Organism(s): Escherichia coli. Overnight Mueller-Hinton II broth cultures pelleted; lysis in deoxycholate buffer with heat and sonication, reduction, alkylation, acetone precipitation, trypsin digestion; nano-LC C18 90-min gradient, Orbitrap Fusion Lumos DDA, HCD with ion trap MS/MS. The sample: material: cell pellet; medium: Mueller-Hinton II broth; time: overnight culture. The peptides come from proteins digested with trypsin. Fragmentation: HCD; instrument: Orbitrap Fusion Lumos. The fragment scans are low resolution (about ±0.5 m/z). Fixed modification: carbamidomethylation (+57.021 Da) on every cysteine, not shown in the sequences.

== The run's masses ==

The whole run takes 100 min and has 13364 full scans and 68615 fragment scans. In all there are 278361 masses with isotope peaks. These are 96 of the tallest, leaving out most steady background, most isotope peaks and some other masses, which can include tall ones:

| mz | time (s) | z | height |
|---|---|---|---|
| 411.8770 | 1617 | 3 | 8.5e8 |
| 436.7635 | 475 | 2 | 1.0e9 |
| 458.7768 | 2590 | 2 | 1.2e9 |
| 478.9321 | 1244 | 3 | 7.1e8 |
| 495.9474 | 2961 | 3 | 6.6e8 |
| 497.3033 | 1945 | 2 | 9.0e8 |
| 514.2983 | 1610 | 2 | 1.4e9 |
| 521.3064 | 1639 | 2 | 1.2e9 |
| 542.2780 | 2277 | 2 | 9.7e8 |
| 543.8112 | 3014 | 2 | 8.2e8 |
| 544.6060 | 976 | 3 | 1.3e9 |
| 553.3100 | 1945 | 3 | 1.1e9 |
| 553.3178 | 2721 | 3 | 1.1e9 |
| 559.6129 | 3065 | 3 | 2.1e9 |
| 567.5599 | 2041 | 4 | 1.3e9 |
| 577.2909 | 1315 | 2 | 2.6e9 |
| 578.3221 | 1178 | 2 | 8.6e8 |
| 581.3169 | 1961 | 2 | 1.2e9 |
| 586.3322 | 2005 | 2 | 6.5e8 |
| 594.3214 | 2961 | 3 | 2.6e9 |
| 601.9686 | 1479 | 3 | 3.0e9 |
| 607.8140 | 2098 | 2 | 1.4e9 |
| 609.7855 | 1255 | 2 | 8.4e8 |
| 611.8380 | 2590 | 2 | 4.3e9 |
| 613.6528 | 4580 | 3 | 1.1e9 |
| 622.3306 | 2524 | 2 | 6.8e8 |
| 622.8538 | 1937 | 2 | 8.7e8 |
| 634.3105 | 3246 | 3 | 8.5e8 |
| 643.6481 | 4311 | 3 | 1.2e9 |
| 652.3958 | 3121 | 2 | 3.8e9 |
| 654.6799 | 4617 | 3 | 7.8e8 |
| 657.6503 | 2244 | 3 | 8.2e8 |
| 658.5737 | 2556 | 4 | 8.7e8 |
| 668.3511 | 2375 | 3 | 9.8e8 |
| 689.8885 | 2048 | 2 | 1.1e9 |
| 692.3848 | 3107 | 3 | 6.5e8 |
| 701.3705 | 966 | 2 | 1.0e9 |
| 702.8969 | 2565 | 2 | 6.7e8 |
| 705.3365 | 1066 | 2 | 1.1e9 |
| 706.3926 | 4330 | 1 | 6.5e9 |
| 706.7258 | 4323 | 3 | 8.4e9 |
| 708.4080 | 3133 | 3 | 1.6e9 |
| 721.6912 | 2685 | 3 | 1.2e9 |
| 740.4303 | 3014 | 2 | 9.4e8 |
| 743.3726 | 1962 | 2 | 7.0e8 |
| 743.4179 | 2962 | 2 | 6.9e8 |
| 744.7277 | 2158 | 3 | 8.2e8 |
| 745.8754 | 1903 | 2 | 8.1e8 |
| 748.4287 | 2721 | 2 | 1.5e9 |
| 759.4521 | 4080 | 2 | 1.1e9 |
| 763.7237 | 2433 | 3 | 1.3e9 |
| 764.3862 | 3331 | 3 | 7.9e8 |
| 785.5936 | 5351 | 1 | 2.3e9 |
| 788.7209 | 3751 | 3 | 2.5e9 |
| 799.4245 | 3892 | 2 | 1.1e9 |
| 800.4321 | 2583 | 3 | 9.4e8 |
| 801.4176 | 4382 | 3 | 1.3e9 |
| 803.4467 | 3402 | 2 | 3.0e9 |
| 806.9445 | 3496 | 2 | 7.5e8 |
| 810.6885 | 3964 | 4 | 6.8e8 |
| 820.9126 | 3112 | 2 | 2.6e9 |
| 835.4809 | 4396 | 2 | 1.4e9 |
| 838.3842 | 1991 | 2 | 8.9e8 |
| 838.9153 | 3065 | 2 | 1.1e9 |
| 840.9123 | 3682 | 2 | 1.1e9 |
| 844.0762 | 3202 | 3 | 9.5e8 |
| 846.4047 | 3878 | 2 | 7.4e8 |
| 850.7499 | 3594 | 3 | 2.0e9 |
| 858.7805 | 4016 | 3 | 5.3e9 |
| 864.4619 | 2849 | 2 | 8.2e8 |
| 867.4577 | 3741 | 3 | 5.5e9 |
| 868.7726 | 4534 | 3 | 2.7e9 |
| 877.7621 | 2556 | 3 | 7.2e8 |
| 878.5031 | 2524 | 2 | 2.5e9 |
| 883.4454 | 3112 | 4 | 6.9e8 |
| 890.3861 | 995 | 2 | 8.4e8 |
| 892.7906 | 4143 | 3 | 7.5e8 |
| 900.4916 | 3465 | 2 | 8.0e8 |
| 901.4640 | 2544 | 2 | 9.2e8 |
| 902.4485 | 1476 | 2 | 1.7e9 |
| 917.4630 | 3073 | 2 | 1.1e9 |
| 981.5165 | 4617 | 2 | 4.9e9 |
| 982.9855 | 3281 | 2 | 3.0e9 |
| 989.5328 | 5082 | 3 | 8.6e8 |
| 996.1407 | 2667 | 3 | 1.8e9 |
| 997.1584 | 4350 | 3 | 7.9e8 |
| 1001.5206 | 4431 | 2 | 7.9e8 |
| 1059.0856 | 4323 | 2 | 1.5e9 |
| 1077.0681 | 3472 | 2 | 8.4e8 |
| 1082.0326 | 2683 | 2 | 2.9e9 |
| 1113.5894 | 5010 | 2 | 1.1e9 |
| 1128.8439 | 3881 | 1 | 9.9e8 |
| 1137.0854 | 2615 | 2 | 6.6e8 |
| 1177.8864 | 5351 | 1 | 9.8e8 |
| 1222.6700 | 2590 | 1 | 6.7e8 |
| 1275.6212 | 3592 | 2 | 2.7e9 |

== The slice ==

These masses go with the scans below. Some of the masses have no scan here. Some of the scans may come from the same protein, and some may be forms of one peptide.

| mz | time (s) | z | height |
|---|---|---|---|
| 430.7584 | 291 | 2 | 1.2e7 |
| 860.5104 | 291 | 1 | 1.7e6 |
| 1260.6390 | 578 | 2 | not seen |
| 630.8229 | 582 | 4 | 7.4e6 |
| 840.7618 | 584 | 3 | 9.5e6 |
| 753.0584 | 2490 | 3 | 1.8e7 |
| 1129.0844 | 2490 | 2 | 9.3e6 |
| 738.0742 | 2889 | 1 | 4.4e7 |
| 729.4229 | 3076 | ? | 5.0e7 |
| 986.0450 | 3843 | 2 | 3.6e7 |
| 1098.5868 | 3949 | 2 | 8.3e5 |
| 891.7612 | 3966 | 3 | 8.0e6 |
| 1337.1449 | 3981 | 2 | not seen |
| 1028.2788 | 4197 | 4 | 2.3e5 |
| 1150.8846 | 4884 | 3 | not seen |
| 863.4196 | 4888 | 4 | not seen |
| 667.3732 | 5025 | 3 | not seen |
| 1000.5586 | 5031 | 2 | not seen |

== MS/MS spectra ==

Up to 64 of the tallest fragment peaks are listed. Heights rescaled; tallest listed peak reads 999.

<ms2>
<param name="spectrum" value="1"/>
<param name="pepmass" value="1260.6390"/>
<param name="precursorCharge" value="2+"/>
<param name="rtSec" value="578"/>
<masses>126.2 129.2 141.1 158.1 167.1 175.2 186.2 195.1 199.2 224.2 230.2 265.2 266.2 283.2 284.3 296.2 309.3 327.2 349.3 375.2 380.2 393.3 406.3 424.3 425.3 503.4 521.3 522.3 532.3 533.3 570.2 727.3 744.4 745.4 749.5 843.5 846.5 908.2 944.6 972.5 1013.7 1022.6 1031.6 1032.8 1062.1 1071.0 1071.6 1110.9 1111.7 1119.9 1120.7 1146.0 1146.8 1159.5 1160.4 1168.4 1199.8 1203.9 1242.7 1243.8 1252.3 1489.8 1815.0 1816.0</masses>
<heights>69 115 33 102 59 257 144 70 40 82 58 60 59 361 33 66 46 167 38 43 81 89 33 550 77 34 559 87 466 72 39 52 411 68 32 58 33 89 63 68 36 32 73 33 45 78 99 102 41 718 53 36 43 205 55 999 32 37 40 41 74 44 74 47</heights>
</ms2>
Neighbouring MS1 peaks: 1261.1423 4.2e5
Annotated peaks: [(1168.4, "y21(2+)"), (1119.9, "y20(2+)"), (532.3, "y4"), (744.4, "y6"), (283.2, "b3"), (175.2, "y1"), (1159.5, "y10"), (186.2, "b2"), (158.1, "a2 or y1-17"), (908.2, "y16(2+)"), (380.2, "b4"), (1071.0, "y19(2+)"), (1815.0, "y16"), (533.3, "y4 M+1"), (944.6, "y8"), (265.2, "b3-18"), (843.5, "y7"), (1160.4, "y10 M+1"), (727.3, "y6-17"), (1816.0, "y16 M+1"), (1062.1, "y19-18(2+)"), (1203.9, "y22(2+)"), (1022.6, "y18(2+)")]
Plausible peptides:
* NAPPPTKPVETQTQSTVPDKNDR	99%
From: LPS-assembly lipoprotein LptM (lptM, P0ADN8)

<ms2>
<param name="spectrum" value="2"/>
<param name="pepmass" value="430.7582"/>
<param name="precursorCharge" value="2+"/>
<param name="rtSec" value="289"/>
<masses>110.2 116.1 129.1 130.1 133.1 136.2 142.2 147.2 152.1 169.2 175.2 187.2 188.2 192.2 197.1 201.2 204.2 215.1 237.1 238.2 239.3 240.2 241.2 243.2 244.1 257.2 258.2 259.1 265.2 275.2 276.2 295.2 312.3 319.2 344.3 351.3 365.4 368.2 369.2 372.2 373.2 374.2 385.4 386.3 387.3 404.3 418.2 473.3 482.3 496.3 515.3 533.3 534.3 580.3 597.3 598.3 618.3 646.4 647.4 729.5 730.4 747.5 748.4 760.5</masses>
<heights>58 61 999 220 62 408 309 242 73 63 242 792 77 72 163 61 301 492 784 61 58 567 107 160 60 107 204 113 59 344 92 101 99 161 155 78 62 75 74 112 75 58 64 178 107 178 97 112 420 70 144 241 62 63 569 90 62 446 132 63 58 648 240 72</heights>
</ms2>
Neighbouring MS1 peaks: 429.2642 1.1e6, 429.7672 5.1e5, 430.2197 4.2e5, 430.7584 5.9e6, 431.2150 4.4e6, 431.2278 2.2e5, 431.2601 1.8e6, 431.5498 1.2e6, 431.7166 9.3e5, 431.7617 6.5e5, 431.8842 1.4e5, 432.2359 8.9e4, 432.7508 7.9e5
Annotated peaks: [(129.1, "y1-18"), (187.2, "a2"), (747.5, "y6"), (215.1, "b2"), (646.4, "y5"), (275.2, "y2"), (147.2, "y1"), (533.3, "y4"), (748.4, "y6 M+1"), (258.2, "y2-17 or y4-18(2+)"), (386.3, "y3-18"), (404.3, "y3"), (197.1, "b2-18"), (647.4, "y5 M+1"), (257.2, "y2-18"), (729.5, "y6-18"), (534.3, "y4 M+1")]
Plausible peptides:
* ITLEEKK	99%
From: Intermembrane phospholipid transport system binding protein MlaC (mlaC, P0ADV7)

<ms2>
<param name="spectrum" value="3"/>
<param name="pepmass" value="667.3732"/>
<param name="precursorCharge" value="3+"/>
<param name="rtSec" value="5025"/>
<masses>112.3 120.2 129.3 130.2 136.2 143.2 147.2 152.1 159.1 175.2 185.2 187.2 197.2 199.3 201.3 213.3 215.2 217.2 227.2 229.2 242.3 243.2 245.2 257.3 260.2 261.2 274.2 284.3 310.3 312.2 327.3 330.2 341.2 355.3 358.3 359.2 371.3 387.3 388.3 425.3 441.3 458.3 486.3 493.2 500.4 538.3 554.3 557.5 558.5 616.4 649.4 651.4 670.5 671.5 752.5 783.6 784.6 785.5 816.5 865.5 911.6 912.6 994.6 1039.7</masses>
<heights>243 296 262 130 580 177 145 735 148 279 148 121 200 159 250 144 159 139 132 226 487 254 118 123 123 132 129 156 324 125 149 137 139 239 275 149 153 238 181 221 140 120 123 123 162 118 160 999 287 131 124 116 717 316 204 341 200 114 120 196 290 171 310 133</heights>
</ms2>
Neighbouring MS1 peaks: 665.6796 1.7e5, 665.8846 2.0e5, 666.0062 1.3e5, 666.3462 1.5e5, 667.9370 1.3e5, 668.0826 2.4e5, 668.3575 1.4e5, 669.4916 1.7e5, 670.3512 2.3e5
Annotated peaks: [(557.5, "y5"), (670.5, "y6"), (242.3, "b3"), (783.6, "y7"), (671.5, "y6 M+1"), (911.6, "y8"), (558.5, "y5 M+1"), (175.2, "y1"), (355.3, "b4"), (387.3, "y3"), (784.6, "y7 M+1"), (143.2, "b2"), (912.6, "y8 M+1"), (500.4, "y4"), (327.3, "a4"), (1039.7, "y9"), (274.2, "y2"), (486.3, "b5"), (458.3, "a5")]
Plausible peptides:
* AAVLMESQMQQLIGILVR	99%
From: Bifunctional protein PutA (putA, P09546)

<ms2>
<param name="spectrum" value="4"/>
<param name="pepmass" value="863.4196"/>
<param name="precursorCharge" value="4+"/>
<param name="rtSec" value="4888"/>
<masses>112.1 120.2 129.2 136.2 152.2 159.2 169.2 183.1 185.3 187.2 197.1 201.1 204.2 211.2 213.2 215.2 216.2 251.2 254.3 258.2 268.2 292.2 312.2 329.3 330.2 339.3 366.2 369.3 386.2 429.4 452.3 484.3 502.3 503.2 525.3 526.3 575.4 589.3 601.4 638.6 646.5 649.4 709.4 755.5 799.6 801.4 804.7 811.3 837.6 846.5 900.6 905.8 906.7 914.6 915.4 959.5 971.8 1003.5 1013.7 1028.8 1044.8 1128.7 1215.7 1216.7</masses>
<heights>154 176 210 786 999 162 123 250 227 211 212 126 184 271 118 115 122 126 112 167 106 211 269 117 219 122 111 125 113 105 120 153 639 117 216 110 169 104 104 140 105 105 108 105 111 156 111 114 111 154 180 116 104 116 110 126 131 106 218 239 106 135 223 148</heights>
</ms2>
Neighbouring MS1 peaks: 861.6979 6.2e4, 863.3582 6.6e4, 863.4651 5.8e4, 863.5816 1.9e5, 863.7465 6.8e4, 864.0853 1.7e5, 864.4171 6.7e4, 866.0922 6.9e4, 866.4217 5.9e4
Annotated peaks: [(136.2, "imm Y"), (1215.7, "y11"), (525.3, "y5"), (187.2, "y2-17"), (129.2, "y1-18"), (204.2, "y2"), (159.2, "y3(2+)"), (1216.7, "y11 M+1"), (638.6, "y6"), (1128.7, "y10"), (251.2, "b2"), (959.5, "b8"), (386.2, "a3"), (837.6, "y8"), (709.4, "y7"), (1003.5, "b19(2+)")]
Plausible peptides:
* YSYDMLGEAALTAADAQAYMVSYQQAIHAIGK	90%
From: Bifunctional protein PutA (putA, P09546)

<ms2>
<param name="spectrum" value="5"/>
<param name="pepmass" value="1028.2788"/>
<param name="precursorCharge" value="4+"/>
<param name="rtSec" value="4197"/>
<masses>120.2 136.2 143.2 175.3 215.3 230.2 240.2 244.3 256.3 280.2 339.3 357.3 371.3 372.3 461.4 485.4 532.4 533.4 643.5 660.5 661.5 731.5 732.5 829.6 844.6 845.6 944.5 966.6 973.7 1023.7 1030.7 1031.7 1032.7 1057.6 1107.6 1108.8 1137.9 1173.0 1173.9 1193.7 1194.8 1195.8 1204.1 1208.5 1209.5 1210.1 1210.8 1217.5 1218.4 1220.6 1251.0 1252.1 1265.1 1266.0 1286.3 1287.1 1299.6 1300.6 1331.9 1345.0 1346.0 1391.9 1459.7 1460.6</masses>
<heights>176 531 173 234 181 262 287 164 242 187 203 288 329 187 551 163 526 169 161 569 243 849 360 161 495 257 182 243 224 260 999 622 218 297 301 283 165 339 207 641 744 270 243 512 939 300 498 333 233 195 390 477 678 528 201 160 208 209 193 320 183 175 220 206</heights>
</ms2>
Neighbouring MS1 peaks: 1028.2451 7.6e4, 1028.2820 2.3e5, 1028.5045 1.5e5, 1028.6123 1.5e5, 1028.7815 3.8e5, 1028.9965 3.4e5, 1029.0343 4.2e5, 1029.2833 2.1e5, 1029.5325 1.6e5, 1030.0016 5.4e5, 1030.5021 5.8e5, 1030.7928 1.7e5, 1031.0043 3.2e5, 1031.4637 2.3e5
Annotated peaks: [(1030.7, "y10"), (1209.5, "y32(3+)"), (731.5, "y7"), (1265.1, "b23(2+)"), (1193.7, "y11"), (1031.7, "y10 M+1"), (660.5, "y6"), (461.4, "y4"), (136.2, "imm Y"), (532.4, "y5"), (1208.5, "b22(2+)"), (844.6, "y8"), (1252.1, "y33(3+)"), (732.5, "y7 M+1"), (1173.0, "b21(2+)"), (1217.5, "b33(3+)"), (1345.0, "b24(2+)"), (357.3, "b4"), (845.6, "y8 M+1"), (661.5, "y6 M+1"), (256.3, "b3"), (175.3, "y1"), (973.7, "y9"), (1459.7, "b26(2+)"), (339.3, "b4-18"), (143.2, "b2"), (533.4, "y5 M+1"), (485.4, "b5"), (643.5, "y6-17")]
Plausible peptides:
* AALTQPLNALREWAANRPELQALCTQYGELAQAGTQR	99%
From: Bifunctional protein PutA (putA, P09546)

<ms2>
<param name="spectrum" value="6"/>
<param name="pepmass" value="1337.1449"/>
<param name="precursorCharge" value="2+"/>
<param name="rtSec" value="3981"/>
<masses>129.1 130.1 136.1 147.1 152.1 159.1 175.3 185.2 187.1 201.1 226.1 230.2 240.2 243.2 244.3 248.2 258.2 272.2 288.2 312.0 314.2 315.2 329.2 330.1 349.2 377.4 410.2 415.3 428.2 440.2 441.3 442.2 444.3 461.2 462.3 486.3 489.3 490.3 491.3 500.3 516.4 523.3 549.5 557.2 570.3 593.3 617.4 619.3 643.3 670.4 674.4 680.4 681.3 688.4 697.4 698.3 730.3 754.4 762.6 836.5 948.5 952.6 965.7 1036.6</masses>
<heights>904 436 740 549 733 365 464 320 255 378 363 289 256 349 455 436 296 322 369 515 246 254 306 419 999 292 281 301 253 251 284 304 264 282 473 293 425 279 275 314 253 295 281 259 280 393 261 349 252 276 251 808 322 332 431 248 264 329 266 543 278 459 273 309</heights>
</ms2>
Annotated peaks: [(349.2, "y3"), (129.1, "y1-18"), (680.4, "y6"), (136.1, "imm Y"), (147.1, "y1"), (836.5, "y8"), (462.3, "y4"), (248.2, "y2"), (697.4, "b12(2+)"), (330.1, "b3"), (593.3, "y5"), (159.1, "imm W"), (226.1, "b2-17"), (243.2, "b2"), (681.3, "y6 M+1"), (1036.6, "y10"), (230.2, "y2-18"), (441.3, "b4-17"), (948.5, "y9-17"), (965.7, "y9"), (444.3, "y4-18"), (730.3, "b7"), (440.2, "b4-18")]
Plausible peptides:
* KNSQTGNWQAYDMIAEGVSMITTK	90%
From: Intermembrane phospholipid transport system binding protein MlaC (mlaC, P0ADV7)

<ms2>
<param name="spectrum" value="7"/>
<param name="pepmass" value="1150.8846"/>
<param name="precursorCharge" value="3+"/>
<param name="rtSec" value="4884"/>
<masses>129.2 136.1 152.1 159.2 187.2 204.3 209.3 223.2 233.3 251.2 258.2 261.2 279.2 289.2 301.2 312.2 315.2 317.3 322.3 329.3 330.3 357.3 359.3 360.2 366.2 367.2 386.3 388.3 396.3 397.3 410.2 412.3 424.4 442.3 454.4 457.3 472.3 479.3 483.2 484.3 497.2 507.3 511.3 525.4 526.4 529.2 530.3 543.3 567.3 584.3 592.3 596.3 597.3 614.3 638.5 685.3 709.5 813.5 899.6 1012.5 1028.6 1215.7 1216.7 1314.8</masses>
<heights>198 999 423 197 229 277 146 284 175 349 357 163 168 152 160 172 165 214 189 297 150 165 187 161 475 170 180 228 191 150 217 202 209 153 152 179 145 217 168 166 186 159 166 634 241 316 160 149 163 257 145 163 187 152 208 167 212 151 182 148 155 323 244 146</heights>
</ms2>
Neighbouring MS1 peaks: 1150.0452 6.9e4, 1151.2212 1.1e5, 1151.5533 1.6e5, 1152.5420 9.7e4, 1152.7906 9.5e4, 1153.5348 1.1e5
Same neutral mass as scan 4, in a different charge state and at about the same time. The peaks in common include scan 4's b2, y2, y3(2+), y5, y6, y7 and y11.
Annotated peaks: [(136.1, "imm Y"), (525.4, "y5"), (251.2, "b2"), (1215.7, "y11"), (529.2, "b4"), (223.2, "a2"), (204.3, "y2"), (1216.7, "y11 M+1"), (526.4, "y5 M+1"), (388.3, "y4"), (317.3, "y3"), (709.5, "y7"), (638.5, "y6"), (129.2, "y1-18"), (159.2, "y3(2+)"), (396.3, "b3-18"), (386.3, "a3"), (511.3, "b4-18"), (813.5, "b16-18(2+)"), (1314.8, "y12")]
Plausible peptides:
* YSYDMLGEAALTAADAQAYMVSYQQAIHAIGK	90%
From: Bifunctional protein PutA (putA, P09546)

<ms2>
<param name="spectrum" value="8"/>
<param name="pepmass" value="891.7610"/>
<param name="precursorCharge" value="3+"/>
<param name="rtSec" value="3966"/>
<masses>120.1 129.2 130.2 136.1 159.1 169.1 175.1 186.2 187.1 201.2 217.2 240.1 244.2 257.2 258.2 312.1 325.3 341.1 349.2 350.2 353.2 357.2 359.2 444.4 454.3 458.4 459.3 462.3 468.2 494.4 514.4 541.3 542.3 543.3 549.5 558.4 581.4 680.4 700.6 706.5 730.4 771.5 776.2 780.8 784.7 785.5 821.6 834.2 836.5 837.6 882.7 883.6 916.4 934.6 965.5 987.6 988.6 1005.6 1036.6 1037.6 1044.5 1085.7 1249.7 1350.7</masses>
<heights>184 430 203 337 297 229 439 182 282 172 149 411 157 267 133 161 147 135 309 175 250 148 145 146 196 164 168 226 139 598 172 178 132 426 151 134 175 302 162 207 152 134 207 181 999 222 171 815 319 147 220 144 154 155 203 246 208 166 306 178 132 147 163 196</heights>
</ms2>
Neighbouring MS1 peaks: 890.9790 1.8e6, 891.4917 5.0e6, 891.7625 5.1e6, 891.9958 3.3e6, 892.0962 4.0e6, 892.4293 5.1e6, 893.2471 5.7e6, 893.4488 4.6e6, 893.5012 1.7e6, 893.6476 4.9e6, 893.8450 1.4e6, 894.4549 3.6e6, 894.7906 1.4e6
Same neutral mass as scan 6, in a different charge state and at about the same time. Recurring here: that scan's b7, y3, y4, y6, y8, y9 and y10.
Annotated peaks: [(175.1, "y3(2+)"), (129.2, "y1-18"), (136.1, "imm Y"), (836.5, "y8"), (349.2, "y3"), (1036.6, "y10"), (680.4, "y6"), (159.1, "imm W"), (462.3, "y4"), (965.5, "y9"), (1037.6, "y10 M+1"), (541.3, "b5-18"), (458.4, "b4"), (312.1, "b3-18"), (916.4, "b8"), (730.4, "b7"), (837.6, "y8 M+1"), (558.4, "b10(2+)"), (1044.5, "b9")]
Plausible peptides:
* KNSQTGNWQAYDMIAEGVSMITTK	90%
From: Intermembrane phospholipid transport system binding protein MlaC (mlaC, P0ADV7)

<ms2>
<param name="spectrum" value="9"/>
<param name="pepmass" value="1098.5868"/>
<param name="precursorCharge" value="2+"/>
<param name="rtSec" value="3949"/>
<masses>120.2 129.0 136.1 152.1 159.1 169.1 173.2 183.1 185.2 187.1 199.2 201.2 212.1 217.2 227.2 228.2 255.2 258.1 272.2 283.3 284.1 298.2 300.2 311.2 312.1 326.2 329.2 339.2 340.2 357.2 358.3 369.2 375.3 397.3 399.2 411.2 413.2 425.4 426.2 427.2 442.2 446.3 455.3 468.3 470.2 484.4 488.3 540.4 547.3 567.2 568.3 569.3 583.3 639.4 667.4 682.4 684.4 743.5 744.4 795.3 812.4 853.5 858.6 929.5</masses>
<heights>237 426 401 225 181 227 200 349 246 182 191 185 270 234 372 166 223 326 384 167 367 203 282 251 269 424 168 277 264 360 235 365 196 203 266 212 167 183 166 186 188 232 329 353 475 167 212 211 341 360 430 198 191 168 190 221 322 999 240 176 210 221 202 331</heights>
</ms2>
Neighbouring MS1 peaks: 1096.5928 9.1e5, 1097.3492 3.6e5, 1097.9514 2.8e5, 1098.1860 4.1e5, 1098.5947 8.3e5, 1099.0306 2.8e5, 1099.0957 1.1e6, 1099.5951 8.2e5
Annotated peaks: [(743.5, "y7"), (470.2, "b5-18"), (129.0, "y1-18"), (272.2, "a3"), (547.3, "y5"), (929.5, "y9"), (300.2, "b3"), (185.2, "b2"), (744.4, "y7 M+1"), (446.3, "y4"), (488.3, "b5"), (858.6, "y8"), (375.3, "y3"), (583.3, "b6-18")]
Plausible peptides:
* IADTSLPLDELVADPVTAVEK	90%
From: Bifunctional protein PutA (putA, P09546)

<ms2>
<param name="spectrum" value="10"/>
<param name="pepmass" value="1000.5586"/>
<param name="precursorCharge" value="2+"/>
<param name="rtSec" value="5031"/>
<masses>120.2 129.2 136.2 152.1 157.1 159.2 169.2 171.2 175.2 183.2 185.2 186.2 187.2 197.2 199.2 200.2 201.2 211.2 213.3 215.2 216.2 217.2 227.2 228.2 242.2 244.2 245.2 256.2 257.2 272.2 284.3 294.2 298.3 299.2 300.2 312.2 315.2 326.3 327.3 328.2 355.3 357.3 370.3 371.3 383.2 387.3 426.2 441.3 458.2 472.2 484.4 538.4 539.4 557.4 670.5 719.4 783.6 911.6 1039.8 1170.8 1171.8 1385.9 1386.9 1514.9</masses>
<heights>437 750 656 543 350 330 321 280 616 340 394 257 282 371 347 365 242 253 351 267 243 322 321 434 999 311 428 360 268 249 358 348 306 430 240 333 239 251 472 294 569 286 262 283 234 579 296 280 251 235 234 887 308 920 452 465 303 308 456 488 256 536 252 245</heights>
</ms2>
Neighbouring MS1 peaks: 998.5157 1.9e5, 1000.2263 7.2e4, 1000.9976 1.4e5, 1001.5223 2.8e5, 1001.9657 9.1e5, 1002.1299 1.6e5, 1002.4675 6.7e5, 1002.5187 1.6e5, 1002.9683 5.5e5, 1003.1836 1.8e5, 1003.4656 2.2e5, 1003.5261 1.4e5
Same neutral mass as scan 3, in a different charge state and at about the same time. Recurring here: that scan's b4, y1, y3, y5, y6, y7, y8 and y9.
Annotated peaks: [(242.2, "b3"), (557.4, "y5"), (175.2, "y1"), (387.3, "y3"), (355.3, "b4"), (1385.9, "y12"), (1170.8, "y10"), (327.3, "a4"), (1039.8, "y9"), (670.5, "y6"), (256.2, "y2-18"), (157.1, "y1-18"), (911.6, "y8"), (783.6, "y7"), (370.3, "y3-17"), (1171.8, "y10 M+1"), (1386.9, "y12 M+1"), (458.2, "a5"), (1514.9, "y13")]
Plausible peptides:
* AAVLMESQMQQLIGILVR	99%
From: Bifunctional protein PutA (putA, P09546)

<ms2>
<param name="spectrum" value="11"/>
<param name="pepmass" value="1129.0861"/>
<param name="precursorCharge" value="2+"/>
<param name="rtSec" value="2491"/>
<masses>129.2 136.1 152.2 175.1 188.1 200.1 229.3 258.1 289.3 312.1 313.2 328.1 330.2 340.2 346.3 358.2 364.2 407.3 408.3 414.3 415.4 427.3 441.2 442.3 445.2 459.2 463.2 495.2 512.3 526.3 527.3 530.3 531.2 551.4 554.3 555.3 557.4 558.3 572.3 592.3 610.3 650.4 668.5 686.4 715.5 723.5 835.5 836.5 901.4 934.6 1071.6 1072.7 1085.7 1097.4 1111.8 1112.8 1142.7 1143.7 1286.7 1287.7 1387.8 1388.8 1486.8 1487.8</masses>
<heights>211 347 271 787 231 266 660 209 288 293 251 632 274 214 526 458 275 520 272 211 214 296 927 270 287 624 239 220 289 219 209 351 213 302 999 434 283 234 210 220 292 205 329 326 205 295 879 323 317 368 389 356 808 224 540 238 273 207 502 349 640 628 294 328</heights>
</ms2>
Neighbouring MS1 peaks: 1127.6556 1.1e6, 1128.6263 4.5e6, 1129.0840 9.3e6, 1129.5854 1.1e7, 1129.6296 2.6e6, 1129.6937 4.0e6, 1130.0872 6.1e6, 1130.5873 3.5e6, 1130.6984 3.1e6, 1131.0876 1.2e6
Annotated peaks: [(554.3, "b5-18"), (441.2, "b4-18"), (835.5, "y7"), (175.1, "y1"), (229.3, "b2"), (1387.8, "y13"), (1388.8, "y13 M+1"), (459.2, "b4"), (1286.7, "y12"), (358.2, "b3"), (555.3, "b5-18 M+1"), (1071.6, "y9"), (934.6, "y8"), (1287.7, "y12 M+1"), (136.1, "imm Y"), (1487.8, "y14 M+1"), (836.5, "y7 M+1"), (551.4, "y4"), (1486.8, "y14"), (289.3, "y2"), (330.2, "a3"), (1142.7, "y10"), (442.3, "b4-18 M+1"), (340.2, "b3-18"), (572.3, "b5"), (1143.7, "y10 M+1")]
Plausible peptides:
* IDETIAQVTGSAHVGNLYVNR	99%
From: Bifunctional protein PutA (putA, P09546)

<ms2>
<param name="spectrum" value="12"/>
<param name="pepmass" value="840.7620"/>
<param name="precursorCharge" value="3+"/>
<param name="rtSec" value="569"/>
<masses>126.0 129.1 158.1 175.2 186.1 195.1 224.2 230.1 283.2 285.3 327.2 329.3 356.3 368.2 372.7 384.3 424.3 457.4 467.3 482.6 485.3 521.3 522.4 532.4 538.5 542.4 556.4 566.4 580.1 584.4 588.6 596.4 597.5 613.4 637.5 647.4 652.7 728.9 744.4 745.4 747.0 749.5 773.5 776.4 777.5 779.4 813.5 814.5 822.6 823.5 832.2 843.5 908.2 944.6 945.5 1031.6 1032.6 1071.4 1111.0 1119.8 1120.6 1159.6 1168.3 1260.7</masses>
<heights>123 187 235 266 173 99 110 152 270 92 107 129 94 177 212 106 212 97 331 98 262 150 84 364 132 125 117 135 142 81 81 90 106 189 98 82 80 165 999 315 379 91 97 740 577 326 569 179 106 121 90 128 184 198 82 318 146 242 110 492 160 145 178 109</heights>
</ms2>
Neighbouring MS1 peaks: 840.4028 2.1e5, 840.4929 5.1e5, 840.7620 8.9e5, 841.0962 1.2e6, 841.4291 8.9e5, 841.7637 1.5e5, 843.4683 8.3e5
The same neutral mass as scan 1, at another charge and at about the same time. Shared peaks include that scan's y6, y7, y8, y10, y16(2+), y19(2+), y20(2+) and y21(2+).
Annotated peaks: [(744.4, "y6"), (1119.8, "y20(2+)"), (747.0, "y20(3+)"), (532.4, "y4"), (779.4, "y21(3+)"), (1031.6, "b10 or y9"), (283.2, "b3"), (175.2, "y1"), (1071.4, "y19(2+)"), (158.1, "a2 or y1-17"), (372.7, "y6(2+)"), (944.6, "y8"), (908.2, "y16(2+)"), (1168.3, "y21(2+)"), (186.1, "b2"), (1159.6, "y10"), (843.5, "y7"), (1260.7, "y11 or b12"), (647.4, "y5"), (945.5, "y8 M+1")]
Plausible peptides:
* NAPPPTKPVETQTQSTVPDKNDR	99%
From: LPS-assembly lipoprotein LptM (lptM, P0ADN8)

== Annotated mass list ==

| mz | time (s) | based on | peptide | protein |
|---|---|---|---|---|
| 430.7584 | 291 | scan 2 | ITLEEKK | mlaC |
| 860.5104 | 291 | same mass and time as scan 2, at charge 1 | ITLEEKK | mlaC |
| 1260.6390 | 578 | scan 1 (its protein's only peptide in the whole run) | NAPPPTKPVETQTQSTVPDKNDR | lptM (rests on one peptide) |
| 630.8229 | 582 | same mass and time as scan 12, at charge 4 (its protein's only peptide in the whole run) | NAPPPTKPVETQTQSTVPDKNDR | lptM (rests on one peptide) |
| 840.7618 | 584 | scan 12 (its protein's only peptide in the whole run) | NAPPPTKPVETQTQSTVPDKNDR | lptM (rests on one peptide) |
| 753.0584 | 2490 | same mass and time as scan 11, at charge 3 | IDETIAQVTGSAHVGNLYVNR | putA |
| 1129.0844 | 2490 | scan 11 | IDETIAQVTGSAHVGNLYVNR | putA |
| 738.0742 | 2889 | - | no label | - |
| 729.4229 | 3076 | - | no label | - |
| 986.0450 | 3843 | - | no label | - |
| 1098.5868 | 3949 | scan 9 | IADTSLPLDELVADPVTAVEK | putA |
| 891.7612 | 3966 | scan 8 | KNSQTGNWQAYDMIAEGVSMITTK | mlaC |
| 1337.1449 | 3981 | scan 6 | KNSQTGNWQAYDMIAEGVSMITTK | mlaC |
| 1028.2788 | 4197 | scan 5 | AALTQPLNALREWAANRPELQALCTQYGELAQAGTQR | putA |
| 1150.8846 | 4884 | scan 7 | YSYDMLGEAALTAADAQAYMVSYQQAIHAIGK | putA |
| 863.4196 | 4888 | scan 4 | YSYDMLGEAALTAADAQAYMVSYQQAIHAIGK | putA |
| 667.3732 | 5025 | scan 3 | AAVLMESQMQQLIGILVR | putA |
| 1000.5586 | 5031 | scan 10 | AAVLMESQMQQLIGILVR | putA |

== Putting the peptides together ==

- Scans 2, 6 and 8: 2 peptides of Intermembrane phospholipid transport system binding protein MlaC (mlaC, P0ADV7). These scans cover residues 154-177 and 205-211 of its 211 residues.
- Scans 3, 4, 5, 7, 9, 10 and 11: 5 peptides of Bifunctional protein PutA (putA, P09546). These scans cover residues 282-313, 570-590, 713-730, 1056-1076 and 1137-1173 of its 1320 residues.